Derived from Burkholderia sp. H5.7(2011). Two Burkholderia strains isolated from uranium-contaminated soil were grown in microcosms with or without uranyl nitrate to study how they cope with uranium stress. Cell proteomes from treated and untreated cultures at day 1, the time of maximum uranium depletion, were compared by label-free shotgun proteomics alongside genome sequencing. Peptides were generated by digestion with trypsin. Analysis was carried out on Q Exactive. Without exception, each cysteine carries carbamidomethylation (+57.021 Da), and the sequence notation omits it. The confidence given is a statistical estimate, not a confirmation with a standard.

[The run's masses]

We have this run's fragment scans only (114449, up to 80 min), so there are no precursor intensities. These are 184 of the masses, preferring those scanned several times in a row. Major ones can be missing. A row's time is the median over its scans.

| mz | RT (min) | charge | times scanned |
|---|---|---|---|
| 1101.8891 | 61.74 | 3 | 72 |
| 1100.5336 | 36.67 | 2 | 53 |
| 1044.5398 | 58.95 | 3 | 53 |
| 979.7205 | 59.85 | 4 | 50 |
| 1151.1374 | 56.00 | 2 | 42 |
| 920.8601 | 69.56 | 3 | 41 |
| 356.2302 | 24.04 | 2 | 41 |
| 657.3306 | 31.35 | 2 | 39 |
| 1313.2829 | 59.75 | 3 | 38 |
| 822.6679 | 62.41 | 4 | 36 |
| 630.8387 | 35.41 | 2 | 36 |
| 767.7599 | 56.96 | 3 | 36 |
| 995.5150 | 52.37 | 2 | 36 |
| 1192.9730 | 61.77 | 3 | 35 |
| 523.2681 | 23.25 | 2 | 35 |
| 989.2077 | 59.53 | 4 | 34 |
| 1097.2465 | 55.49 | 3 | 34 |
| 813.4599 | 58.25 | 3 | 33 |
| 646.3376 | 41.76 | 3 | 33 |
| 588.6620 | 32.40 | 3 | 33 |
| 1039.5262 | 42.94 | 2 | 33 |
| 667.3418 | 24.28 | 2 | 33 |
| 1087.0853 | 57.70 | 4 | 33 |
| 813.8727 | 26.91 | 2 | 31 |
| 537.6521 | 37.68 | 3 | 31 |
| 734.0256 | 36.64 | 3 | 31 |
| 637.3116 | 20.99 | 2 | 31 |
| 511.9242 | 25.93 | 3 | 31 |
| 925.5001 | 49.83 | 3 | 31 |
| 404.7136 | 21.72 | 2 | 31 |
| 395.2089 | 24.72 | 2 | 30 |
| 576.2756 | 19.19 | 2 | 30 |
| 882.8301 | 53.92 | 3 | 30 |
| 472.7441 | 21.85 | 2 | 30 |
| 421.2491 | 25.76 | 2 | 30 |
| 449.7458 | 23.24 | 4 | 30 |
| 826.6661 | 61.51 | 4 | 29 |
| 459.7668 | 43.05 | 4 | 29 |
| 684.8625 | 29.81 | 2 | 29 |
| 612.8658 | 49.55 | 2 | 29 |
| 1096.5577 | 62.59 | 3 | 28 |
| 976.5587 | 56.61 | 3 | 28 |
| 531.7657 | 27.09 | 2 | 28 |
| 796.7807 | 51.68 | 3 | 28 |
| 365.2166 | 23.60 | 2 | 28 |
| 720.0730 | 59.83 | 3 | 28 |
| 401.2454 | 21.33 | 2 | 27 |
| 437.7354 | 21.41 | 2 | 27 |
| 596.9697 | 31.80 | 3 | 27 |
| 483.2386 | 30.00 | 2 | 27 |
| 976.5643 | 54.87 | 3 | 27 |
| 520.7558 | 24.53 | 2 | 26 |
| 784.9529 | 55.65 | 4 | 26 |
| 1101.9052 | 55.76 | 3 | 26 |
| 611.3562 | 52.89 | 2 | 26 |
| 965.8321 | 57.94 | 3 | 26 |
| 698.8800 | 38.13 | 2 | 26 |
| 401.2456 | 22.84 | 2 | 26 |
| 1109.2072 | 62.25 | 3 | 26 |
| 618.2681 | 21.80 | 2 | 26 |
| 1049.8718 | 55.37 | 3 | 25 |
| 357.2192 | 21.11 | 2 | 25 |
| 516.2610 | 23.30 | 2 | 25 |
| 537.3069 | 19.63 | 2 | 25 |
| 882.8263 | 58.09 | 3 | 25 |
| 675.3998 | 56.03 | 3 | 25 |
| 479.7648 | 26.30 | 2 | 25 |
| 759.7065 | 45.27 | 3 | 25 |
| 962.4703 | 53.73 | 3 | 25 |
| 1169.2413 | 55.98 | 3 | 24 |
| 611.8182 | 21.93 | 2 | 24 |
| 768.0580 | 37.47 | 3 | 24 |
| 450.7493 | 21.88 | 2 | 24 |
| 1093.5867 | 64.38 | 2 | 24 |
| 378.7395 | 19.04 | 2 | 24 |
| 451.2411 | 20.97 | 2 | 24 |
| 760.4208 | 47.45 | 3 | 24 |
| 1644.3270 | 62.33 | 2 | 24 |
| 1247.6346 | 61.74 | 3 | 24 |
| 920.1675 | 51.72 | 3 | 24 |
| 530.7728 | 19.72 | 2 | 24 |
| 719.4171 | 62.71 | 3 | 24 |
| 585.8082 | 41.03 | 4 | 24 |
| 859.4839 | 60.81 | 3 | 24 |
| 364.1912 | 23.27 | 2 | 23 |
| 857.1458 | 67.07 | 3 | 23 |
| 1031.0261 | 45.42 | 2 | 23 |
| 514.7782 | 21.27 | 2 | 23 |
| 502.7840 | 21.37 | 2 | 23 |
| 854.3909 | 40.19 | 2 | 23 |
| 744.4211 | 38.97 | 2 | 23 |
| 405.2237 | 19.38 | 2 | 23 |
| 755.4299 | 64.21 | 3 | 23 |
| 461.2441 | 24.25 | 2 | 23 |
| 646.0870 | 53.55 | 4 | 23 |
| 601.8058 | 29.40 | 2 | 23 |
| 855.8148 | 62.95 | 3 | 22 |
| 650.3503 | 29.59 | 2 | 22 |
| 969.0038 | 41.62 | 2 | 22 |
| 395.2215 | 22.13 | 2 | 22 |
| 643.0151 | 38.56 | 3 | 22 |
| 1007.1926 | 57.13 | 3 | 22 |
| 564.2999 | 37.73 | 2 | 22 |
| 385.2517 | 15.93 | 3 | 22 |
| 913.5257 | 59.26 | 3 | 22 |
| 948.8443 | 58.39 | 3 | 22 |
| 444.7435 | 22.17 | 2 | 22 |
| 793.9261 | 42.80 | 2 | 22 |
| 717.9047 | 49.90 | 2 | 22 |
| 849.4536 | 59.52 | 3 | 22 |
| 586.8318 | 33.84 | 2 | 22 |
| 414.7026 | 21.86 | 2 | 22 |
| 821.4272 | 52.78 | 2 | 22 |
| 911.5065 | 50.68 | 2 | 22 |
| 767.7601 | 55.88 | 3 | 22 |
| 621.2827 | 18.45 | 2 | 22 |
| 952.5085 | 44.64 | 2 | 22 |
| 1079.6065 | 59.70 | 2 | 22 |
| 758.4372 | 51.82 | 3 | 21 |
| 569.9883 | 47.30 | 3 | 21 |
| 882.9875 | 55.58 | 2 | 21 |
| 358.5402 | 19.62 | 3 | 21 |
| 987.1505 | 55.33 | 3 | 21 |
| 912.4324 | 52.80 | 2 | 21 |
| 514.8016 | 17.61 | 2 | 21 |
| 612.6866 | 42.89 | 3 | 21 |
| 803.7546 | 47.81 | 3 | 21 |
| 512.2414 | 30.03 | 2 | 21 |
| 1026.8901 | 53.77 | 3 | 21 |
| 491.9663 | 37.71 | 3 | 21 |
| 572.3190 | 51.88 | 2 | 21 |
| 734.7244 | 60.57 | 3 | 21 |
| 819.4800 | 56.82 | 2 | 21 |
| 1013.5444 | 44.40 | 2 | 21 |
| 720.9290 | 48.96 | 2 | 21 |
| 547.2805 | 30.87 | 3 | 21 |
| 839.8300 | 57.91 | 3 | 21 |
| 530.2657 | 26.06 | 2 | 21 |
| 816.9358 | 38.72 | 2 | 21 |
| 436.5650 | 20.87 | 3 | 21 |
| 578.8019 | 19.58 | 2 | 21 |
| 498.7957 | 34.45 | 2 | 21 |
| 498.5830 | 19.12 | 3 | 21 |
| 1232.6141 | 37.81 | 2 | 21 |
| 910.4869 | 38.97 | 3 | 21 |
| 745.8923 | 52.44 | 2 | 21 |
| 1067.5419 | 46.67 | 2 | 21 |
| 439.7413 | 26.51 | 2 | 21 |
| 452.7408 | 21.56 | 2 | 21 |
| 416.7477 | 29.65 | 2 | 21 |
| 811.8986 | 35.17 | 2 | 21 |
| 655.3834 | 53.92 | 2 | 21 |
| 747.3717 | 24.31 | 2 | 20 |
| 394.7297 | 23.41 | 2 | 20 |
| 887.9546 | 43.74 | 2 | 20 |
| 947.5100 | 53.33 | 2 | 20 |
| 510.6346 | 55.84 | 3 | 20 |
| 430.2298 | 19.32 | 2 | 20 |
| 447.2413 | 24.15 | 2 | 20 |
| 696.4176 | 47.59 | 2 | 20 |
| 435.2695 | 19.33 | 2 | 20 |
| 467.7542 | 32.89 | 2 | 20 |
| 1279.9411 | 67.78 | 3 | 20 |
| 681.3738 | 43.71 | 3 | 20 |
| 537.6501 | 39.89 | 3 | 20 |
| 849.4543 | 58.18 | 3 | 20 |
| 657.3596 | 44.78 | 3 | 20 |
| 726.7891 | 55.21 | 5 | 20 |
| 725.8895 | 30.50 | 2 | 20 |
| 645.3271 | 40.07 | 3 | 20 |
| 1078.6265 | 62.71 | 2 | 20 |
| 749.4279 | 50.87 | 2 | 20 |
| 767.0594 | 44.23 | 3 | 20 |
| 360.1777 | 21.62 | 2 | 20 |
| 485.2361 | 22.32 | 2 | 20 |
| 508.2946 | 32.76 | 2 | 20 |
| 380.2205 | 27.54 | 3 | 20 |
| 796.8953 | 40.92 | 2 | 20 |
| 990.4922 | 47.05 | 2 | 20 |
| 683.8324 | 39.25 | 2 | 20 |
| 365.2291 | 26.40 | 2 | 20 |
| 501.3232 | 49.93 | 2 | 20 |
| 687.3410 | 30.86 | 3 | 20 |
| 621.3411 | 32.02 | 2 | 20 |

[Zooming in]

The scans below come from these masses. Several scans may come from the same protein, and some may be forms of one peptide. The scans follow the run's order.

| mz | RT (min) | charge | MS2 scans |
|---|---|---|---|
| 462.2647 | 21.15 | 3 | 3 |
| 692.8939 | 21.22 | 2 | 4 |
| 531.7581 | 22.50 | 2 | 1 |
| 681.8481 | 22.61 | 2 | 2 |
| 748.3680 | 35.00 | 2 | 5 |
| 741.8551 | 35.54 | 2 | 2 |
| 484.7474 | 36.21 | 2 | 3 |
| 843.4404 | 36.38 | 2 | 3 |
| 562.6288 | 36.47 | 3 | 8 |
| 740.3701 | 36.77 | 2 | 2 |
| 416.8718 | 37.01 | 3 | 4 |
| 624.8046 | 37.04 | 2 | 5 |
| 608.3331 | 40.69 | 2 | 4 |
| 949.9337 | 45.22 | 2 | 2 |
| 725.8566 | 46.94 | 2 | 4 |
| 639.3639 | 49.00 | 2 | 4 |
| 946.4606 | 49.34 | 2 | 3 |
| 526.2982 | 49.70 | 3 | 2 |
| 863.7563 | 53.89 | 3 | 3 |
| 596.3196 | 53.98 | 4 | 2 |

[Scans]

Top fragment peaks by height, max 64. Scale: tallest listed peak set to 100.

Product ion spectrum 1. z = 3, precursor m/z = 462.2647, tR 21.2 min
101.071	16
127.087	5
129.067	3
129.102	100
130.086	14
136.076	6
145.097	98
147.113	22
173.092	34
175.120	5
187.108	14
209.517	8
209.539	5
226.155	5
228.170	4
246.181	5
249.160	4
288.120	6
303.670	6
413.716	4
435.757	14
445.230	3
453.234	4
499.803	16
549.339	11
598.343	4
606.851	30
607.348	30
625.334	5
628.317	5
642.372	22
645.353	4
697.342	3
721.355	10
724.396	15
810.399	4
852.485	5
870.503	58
Annotated peaks:
Q immonium 101.07
y1-H2O 129.10
y1-NH3 130.09
a2 145.10
y1 147.11
b2 173.09
internal KP 226.16
y2-H2O 228.17
y2 246.18
b3 288.12
y8(2+) 435.76
y9(2+) 499.80
y10(2+) 549.34
y11-NH3(2+) 598.34
y11(2+) 606.85
y11(2+)+i 607.35
internal PKQEAA 625.33
y12(2+) 642.37
y6 645.35
y8-H2O 852.49
y8 870.50
First choice: TADVKPKQEAAVK (very strong)

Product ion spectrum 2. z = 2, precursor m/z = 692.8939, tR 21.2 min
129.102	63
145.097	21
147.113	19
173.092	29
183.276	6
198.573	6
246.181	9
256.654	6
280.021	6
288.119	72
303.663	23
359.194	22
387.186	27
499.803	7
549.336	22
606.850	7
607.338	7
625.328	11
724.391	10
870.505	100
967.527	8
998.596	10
Same neutral mass as scan 1, at another charge and at about the same time. Recurring here: that scan's b2, b3, y1, y2, y8, y9(2+), y10(2+) and y11(2+).
Annotated peaks:
y1-H2O 129.10
a2 145.10
y1 147.11
b2 173.09
y2 246.18
b3 288.12
a4 359.19
b4 387.19
y9(2+) 499.80
y10(2+) 549.34
y11(2+) 606.85
internal PKQEAA 625.33
y8 870.51
y9 998.60
First choice: TADVKPKQEAAVK (very strong)

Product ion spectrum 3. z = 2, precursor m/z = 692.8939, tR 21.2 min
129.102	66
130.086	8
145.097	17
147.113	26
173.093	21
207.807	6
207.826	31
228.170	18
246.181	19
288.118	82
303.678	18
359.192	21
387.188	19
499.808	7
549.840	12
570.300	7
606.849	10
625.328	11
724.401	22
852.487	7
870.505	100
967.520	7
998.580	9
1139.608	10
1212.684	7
Same precursor as scan 2 and at about the same time. Recurring here: scan 2's b3, b4, y1, y2, y8, y9, y9(2+) and y11(2+).
Annotated peaks:
y1-H2O 129.10
y1-NH3 130.09
a2 145.10
y1 147.11
b2 173.09
y2-H2O 228.17
y2 246.18
b3 288.12
a4 359.19
b4 387.19
y9(2+) 499.81
b11(2+) 570.30
y11(2+) 606.85
internal PKQEAA 625.33
y8-H2O 852.49
y8 870.51
y9 998.58
b11 1139.61
y11 1212.68
First choice: TADVKPKQEAAVK (very strong)

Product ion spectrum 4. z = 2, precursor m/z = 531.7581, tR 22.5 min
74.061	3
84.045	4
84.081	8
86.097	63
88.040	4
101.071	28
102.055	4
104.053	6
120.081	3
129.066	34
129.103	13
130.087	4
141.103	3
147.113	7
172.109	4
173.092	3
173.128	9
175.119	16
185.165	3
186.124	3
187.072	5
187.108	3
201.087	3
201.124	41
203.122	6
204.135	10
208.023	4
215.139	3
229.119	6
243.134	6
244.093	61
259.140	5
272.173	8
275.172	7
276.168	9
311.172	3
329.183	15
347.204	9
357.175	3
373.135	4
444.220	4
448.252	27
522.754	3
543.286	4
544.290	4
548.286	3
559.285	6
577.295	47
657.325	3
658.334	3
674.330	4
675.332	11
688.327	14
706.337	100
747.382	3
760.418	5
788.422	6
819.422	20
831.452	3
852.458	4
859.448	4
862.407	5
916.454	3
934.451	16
Annotated peaks:
T immonium 74.06
E-H2O immonium 84.05
L/I immonium 86.10
D immonium 88.04
a2 101.07
E immonium 102.06
b2 129.07
internal TA 173.09
y1 175.12
internal AD 187.07
internal DI-CO 201.12
internal IE-CO 215.14
internal DI 229.12
internal IE 243.13
b3 244.09
y2-NH3 259.14
y2 276.17
a4 329.18
y3 347.20
b4 357.18
y4 448.25
p-H2O(2+) 522.75
y5-H2O 559.29
y5 577.30
y6-H2O 688.33
y6 706.34
y7 819.42
y8 934.45
First choice: GADIEETATR (very strong)

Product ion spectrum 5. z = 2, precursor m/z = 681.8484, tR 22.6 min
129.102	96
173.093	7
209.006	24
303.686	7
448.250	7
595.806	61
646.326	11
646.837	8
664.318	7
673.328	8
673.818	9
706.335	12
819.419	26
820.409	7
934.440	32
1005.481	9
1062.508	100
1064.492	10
Relative to scan 4, this peptide measures about 300.18 Da heavier. The peaks in common include scan 4's y4, y6, y7 and y8.
Annotated peaks:
b2 173.09
y4 448.25
y11(2+) 595.81
y12(2+) 646.33
p-NH3(2+) 673.33
y6 706.34
y7 819.42
y8 934.44
y9 1005.48
y10 1062.51
First choice: ATKGADIEETATR (very strong)

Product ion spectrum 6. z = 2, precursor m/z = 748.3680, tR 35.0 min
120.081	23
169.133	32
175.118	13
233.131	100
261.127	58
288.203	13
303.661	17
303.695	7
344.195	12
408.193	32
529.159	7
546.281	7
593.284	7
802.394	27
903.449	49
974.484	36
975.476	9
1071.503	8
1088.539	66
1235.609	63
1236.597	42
Annotated peaks:
F immonium 120.08
y1 175.12
a2 233.13
b2 261.13
y2 288.20
b3-CH4SO 344.20
b3 408.19
y4 546.28
b5 593.28
y6 802.39
y7 903.45
y8 974.48
y9-NH3 1071.50
y9 1088.54
y10 1235.61
First choice: M(+15.99)LFNATQQEELR (very strong)

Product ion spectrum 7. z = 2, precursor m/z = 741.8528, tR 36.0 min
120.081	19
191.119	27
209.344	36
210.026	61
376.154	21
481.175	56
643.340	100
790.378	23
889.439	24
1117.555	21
Annotated peaks:
F immonium 120.08
a2 191.12
internal M(+15.99)DI 376.15
b4 481.18
y6 643.34
y7 790.38
y8 889.44
y10 1117.56
First choice: AFM(+15.99)DIVM(+15.99)PDNVAK (strong)

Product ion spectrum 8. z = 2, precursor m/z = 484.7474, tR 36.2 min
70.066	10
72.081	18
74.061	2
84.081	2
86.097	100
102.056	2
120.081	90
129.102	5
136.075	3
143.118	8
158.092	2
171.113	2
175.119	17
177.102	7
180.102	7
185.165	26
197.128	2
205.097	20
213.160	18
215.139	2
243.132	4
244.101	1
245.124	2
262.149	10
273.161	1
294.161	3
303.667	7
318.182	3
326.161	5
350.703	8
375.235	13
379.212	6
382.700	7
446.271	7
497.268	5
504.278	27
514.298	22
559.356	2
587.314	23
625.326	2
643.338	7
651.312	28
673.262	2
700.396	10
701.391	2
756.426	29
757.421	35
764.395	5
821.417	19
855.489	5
Annotated peaks:
L/I immonium 86.10
E immonium 102.06
F immonium 120.08
internal GL-CO 143.12
y1-NH3 158.09
internal GL 171.11
y1 175.12
a2 177.10
b2 205.10
internal EL-CO 215.14
internal EL 243.13
y2-NH3 245.12
y2 262.15
y5-CH4SO(2+) 294.16
b3 318.18
y5(2+) 326.16
y6-CH4SO(2+) 350.70
y3 375.24
y6(2+) 382.70
y4 504.28
y5-CH4SO 587.31
y5 651.31
y6-CH4SO 700.40
y7-CH4SO 757.42
y6 764.40
y7 821.42
First choice: FGLM(+15.99)ELSR (very strong)

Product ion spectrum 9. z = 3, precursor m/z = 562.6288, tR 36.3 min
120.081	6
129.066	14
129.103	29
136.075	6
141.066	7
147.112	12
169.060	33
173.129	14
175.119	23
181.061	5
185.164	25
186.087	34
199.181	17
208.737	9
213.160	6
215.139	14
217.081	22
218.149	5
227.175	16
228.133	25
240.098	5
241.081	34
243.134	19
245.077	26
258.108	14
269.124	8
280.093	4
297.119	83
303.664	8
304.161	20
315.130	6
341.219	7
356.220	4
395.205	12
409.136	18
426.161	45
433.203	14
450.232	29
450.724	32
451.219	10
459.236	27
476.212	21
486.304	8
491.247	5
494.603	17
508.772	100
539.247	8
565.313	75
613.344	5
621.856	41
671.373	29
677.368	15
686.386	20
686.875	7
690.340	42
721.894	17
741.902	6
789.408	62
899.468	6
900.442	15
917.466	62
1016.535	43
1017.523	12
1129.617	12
Annotated peaks:
b2-H2O 169.06
y1 175.12
internal IV-CO 185.16
internal GQ 186.09
internal LI-CO 199.18
internal IV 213.16
internal EL-CO 215.14
internal LI 227.18
internal VQ 228.13
internal QE-H2O 240.10
internal EL 243.13
internal QE 258.11
b3-H2O 297.12
y2 304.16
b3 315.13
internal IVQ 341.22
internal ELI 356.22
y6(2+) 395.21
b4-H2O 426.16
y3 433.20
y7-H2O(2+) 450.23
y7-NH3(2+) 450.72
y7(2+) 459.24
y8(2+) 508.77
b5-H2O 539.25
y9(2+) 565.31
y10-NH3(2+) 613.34
y10(2+) 621.86
y11-H2O(2+) 677.37
y5 690.34
y6 789.41
y7-NH3 900.44
y7 917.47
y8 1016.54
y9 1129.62
First choice: EGQELIVQVEKEER (very strong)

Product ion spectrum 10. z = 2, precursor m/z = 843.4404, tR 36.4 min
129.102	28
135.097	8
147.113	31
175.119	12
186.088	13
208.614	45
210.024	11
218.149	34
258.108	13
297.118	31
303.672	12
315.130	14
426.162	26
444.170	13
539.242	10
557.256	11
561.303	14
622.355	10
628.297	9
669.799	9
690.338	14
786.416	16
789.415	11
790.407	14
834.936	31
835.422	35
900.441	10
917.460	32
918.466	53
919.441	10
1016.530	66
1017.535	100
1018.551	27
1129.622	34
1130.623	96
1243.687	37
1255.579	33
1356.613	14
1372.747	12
The same neutral mass as scan 9, in a different charge state and at about the same time. Shared peaks include scan 9's b3, y1, y5, y6, y7, y8 and y9.
Annotated peaks:
y1 175.12
b3-H2O 297.12
b3 315.13
b4-H2O 426.16
b4 444.17
b5-H2O 539.24
b5 557.26
y4 561.30
y5 690.34
y6 789.42
p-NH3(2+) 834.94
y7-NH3 900.44
y7 917.46
y8 1016.53
y9 1129.62
First choice: EGQELIVQVEKEER (very strong)

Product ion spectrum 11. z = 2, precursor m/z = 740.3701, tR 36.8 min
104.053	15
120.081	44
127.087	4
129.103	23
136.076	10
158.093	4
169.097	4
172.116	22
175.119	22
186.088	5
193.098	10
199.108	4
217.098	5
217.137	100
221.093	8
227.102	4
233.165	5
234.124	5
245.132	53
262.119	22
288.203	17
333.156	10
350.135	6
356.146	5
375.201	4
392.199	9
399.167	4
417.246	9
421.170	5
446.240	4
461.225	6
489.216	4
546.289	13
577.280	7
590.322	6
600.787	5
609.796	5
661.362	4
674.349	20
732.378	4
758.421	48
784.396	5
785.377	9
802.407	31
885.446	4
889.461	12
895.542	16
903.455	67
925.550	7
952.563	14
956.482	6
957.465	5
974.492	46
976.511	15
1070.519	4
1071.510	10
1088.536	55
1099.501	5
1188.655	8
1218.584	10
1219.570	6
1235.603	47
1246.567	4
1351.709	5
Compared with scan 6, this peptide measures about 16.00 Da lighter. The peaks in common include scan 6's y1, y2, y4, y6, y7, y8, y9 and y10. Shifted by that mass: scan 6's b2 to 245.13, b3 to 392.20, b5 to 577.28.
Annotated peaks:
M immonium 104.05
F immonium 120.08
y1-NH3 158.09
y1 175.12
internal NA 186.09
a2 217.14
internal FN-CO 234.12
b2 245.13
internal FN 262.12
y2 288.20
internal FNA 333.16
internal LFN 375.20
b3 392.20
y3 417.25
internal LFNA 446.24
b4-NH3 489.22
y4 546.29
b5 577.28
y10-NH3(2+) 609.80
y5 674.35
y6-H2O 784.40
y6-NH3 785.38
y6 802.41
y7-H2O 885.45
y7 903.46
y8-H2O 956.48
y8-NH3 957.47
y8 974.49
y9-H2O 1070.52
y9-NH3 1071.51
y9 1088.54
y10-NH3 1218.58
y10 1235.60
First choice: MLFNATQQEELR (very strong)

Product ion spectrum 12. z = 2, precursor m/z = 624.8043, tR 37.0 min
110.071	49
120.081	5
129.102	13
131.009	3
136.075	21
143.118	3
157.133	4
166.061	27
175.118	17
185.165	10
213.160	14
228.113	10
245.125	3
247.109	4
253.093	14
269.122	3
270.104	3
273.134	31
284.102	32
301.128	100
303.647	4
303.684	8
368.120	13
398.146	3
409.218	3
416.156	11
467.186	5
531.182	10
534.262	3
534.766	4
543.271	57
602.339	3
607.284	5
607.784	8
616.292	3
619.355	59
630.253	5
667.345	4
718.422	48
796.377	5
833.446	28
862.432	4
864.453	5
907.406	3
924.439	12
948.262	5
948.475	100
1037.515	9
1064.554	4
Annotated peaks:
H immonium 110.07
F immonium 120.08
Y immonium 136.08
y1 175.12
y2-NH3 245.13
internal HD 253.09
a2 273.13
b2 301.13
internal HDD 368.12
b3-H2O 398.15
y3 409.22
b3 416.16
internal HDDV 467.19
b4 531.18
y9-H2O(2+) 534.26
y9(2+) 543.27
p-NH3(2+) 616.29
y5 619.36
b5 630.25
y6 718.42
y7 833.45
y8 948.48
First choice: YHDDVPLFSR (very strong)

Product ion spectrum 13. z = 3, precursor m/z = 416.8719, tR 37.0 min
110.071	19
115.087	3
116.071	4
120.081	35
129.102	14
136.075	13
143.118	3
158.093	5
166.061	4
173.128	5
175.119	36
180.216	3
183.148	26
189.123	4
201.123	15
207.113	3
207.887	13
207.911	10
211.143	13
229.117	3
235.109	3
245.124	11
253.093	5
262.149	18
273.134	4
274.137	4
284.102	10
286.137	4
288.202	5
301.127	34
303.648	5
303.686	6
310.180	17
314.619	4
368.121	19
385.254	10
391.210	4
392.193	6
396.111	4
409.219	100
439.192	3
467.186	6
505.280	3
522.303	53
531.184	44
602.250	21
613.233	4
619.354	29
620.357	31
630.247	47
The same neutral mass as scan 12, at another charge and at about the same time. The peaks in common include scan 12's b2, b4, b5, y1, y3 and y5.
Annotated peaks:
H immonium 110.07
F immonium 120.08
Y immonium 136.08
y1-NH3 158.09
y1 175.12
internal PL-CO 183.15
internal FS-CO 207.11
internal PL 211.14
internal FS 235.11
y2-NH3 245.12
internal HD 253.09
y2 262.15
a2 273.13
b2 301.13
y5(2+) 310.18
internal HDD 368.12
y3-H2O 391.21
y3-NH3 392.19
y3 409.22
internal HDDV 467.19
y4-NH3 505.28
y4 522.30
b4 531.18
y5 619.35
b5 630.25
First choice: YHDDVPLFSR (very strong)

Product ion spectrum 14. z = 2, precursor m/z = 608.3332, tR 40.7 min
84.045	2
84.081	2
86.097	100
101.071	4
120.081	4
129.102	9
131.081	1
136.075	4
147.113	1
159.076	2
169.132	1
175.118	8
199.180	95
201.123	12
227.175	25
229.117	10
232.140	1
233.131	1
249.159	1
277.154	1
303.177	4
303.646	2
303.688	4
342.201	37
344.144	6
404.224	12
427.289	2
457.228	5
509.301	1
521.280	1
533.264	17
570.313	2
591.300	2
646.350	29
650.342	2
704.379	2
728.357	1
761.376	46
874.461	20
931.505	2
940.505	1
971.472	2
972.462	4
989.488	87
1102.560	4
Annotated peaks:
E-H2O immonium 84.05
L/I immonium 86.10
y1 175.12
a2 199.18
internal ID-CO 201.12
b2 227.18
internal ID 229.12
y2 232.14
y3 303.18
b3 342.20
internal DID 344.14
y4 404.22
internal IDID 457.23
y5 533.26
b5 570.31
y6 646.35
y7 761.38
y8 874.46
y9-H2O 971.47
y9-NH3 972.46
y9 989.49
First choice: LIDIDIETAGR (very strong)

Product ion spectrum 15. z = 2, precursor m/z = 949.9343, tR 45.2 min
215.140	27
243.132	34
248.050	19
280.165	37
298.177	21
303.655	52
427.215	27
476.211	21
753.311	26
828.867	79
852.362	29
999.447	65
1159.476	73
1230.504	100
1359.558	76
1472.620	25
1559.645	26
Annotated peaks:
a2 215.14
b2 243.13
b4 427.22
y4 476.21
y6 753.31
y14(2+) 828.87
y8 999.45
y9 1159.48
y10 1230.50
y11 1359.56
y12 1472.62
y13 1559.65
First choice: IEPSLEACFVNYGEDR (very strong)

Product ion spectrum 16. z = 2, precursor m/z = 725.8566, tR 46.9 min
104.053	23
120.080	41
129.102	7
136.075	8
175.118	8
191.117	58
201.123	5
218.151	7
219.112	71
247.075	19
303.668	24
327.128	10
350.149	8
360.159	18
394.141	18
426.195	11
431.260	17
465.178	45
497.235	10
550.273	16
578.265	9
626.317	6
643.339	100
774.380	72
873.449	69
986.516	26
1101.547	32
Annotated peaks:
M immonium 104.05
F immonium 120.08
y1-H2O 129.10
a2 191.12
y2-NH3 201.12
y2 218.15
b2 219.11
internal MD 247.08
internal PDN 327.13
b3 350.15
internal MDI 360.16
internal FMD 394.14
internal PDNV 426.20
y4 431.26
b4 465.18
internal PDNVA 497.24
b5 578.27
y6-NH3 626.32
y6 643.34
y7 774.38
y8 873.45
y9 986.52
y10 1101.55
First choice: AFMDIVMPDNVAK (very strong)

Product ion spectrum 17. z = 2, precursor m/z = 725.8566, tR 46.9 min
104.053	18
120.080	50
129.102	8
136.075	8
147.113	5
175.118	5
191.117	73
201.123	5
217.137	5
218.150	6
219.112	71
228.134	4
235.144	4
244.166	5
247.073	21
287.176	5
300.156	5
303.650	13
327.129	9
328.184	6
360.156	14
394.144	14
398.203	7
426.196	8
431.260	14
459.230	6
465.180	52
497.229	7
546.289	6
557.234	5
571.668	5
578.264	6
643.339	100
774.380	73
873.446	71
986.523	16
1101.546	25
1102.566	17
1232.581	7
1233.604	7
The same precursor as scan 16 and at about the same time. Shared peaks include scan 16's b5, y2, y4, y6, y7, y8, y9 and y10.
Annotated peaks:
M immonium 104.05
F immonium 120.08
y1-H2O 129.10
y1 147.11
a2 191.12
y2-NH3 201.12
y2 218.15
b2 219.11
internal MD 247.07
internal PDN 327.13
internal DIV 328.18
internal MDI 360.16
internal FMD 394.14
internal PDNV 426.20
y4 431.26
b4 465.18
y5 546.29
b5 578.26
y6 643.34
y7 774.38
y8 873.45
y9 986.52
y10 1101.55
First choice: AFMDIVMPDNVAK (very strong)

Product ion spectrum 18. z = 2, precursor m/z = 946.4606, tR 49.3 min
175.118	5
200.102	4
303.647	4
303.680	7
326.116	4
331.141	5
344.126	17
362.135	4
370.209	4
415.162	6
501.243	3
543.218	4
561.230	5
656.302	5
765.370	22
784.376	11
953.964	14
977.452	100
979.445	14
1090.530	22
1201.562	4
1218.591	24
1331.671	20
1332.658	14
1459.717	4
Annotated peaks:
y1 175.12
internal AQ 200.10
internal MAQ 331.14
b3-H2O 344.13
b3 362.14
b4-H2O 415.16
b5-H2O 543.22
b5 561.23
b6-H2O 656.30
y7 765.37
y9 977.45
y10 1090.53
y11-NH3 1201.56
y11 1218.59
y12 1331.67
y13 1459.72
First choice: ETMAQLQIPDGMSMIAR (very strong)

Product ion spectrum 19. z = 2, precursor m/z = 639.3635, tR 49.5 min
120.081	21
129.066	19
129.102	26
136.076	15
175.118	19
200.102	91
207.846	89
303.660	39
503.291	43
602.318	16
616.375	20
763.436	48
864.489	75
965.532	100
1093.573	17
Annotated peaks:
F immonium 120.08
b2 129.07
y1 175.12
b3 200.10
y5 503.29
y6 616.38
y7 763.44
y8 864.49
y9 965.53
First choice: GAALTTFISLAGR (very strong)

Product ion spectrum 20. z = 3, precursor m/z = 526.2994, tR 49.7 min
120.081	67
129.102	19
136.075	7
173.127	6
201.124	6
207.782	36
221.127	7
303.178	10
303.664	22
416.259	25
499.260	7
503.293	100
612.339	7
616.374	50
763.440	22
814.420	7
Relative to scan 19, this peptide measures about 299.16 Da heavier. Shared peaks include scan 19's y5, y6 and y7. Shifted by that mass: that scan's b3 to 499.26 (b6 here).
Annotated peaks:
F immonium 120.08
internal IS-CO 173.13
internal IS 201.12
y3 303.18
y4 416.26
b6 499.26
y5 503.29
b7 612.34
y6 616.37
y7 763.44
First choice: GNKGAALTTFISLAGR (strong)

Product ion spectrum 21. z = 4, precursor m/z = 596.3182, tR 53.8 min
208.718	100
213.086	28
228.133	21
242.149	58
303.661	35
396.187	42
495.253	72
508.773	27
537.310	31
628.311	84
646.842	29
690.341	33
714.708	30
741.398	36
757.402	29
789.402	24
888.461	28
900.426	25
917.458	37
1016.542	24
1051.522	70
Compared with scan 10, the neutral mass is about 696.38 Da heavier. The peaks in common include that scan's y5, y6, y7 and y8.
Annotated peaks:
b2 242.15
y8(2+) 508.77
y5 690.34
y12-H2O(2+) 741.40
y6 789.40
y7-NH3 900.43
y7 917.46
y8 1016.54
First choice: IQDALREGQELIVQVEKEER (strong)

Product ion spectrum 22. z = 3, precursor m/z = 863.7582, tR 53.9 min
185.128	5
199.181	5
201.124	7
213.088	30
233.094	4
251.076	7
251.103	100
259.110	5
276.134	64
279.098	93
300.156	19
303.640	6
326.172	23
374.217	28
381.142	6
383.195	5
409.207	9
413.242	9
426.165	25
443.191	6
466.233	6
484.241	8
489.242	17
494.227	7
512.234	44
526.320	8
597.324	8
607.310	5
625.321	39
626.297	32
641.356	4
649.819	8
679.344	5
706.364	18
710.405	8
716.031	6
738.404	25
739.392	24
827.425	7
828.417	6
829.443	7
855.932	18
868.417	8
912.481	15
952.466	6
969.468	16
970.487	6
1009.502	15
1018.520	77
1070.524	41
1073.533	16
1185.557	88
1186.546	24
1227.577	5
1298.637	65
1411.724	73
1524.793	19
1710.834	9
Annotated peaks:
internal PD 213.09
a2 251.10
internal FQ 276.13
b2 279.10
internal IGE 300.16
internal PDI 326.17
y3 374.22
internal PDIG 383.20
internal IGEI 413.24
b3 426.17
y4 489.24
internal PDIGE 512.23
internal PDIGEI 625.32
y5 626.30
y11(2+) 649.82
y12(2+) 706.36
y6 739.39
y14(2+) 827.43
y15(2+) 855.93
y7 868.42
y16(2+) 912.48
y8-NH3 952.47
y8 969.47
y18-H2O(2+) 1009.50
y18(2+) 1018.52
y9 1070.52
y19-H2O(2+) 1073.53
y10 1185.56
y11 1298.64
y12 1411.72
y13 1524.79
y15 1710.83
First choice: DYFQPDIGEILIDTTEIHDQAR (very strong)

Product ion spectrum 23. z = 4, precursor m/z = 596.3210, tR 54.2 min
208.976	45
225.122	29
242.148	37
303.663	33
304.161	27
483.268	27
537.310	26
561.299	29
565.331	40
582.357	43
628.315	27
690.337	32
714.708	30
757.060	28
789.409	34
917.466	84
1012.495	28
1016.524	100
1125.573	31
Same precursor as scan 21 and at about the same time. Recurring here: that scan's b2, y5, y6, y7 and y8.
Annotated peaks:
b2-NH3 225.12
b2 242.15
y2 304.16
y4 561.30
y5 690.34
y19(3+) 757.06
y6 789.41
y7 917.47
y8 1016.52
First choice: IQDALREGQELIVQVEKEER (strong)

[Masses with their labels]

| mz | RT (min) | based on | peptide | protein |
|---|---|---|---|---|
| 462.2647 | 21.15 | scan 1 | TADVKPKQEAAVK | a variant or close relative of rne |
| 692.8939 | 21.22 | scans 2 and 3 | TADVKPKQEAAVK | a variant or close relative of rne |
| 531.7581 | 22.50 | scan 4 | GADIEETATR | rne |
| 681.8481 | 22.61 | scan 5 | ATKGADIEETATR | rne |
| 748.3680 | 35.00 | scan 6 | M(+15.99)LFNATQQEELR | rne |
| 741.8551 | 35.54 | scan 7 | AFM(+15.99)DIVM(+15.99)PDNVAK | a variant or close relative of rne |
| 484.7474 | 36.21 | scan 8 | FGLM(+15.99)ELSR | rne |
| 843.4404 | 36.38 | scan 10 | EGQELIVQVEKEER | rne |
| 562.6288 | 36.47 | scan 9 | EGQELIVQVEKEER | rne |
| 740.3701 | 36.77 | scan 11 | MLFNATQQEELR | rne |
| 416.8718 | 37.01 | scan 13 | YHDDVPLFSR | rne |
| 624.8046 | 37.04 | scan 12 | YHDDVPLFSR | rne |
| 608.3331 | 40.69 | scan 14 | LIDIDIETAGR | rne |
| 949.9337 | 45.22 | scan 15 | IEPSLEACFVNYGEDR | rne |
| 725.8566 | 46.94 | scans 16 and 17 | AFMDIVMPDNVAK | a variant or close relative of rne |
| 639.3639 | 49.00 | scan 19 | GAALTTFISLAGR | rne |
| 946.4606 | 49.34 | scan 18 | ETMAQLQIPDGMSMIAR | rne |
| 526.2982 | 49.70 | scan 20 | GNKGAALTTFISLAGR | rne |
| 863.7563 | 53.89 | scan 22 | DYFQPDIGEILIDTTEIHDQAR | rne |
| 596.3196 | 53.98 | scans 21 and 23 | IQDALREGQELIVQVEKEER | rne |

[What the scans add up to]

- Scans 1, 2, 3, 4, 5, 6, 7, 8, 9, 10, 11, 12, 13, 14, 15, 16, 17, 18, 19, 20, 21, 22 and 23: 15 peptides of Ribonuclease E (rne, A0AAU8UBB9, Burkholderia ubonensis) or of its close relatives.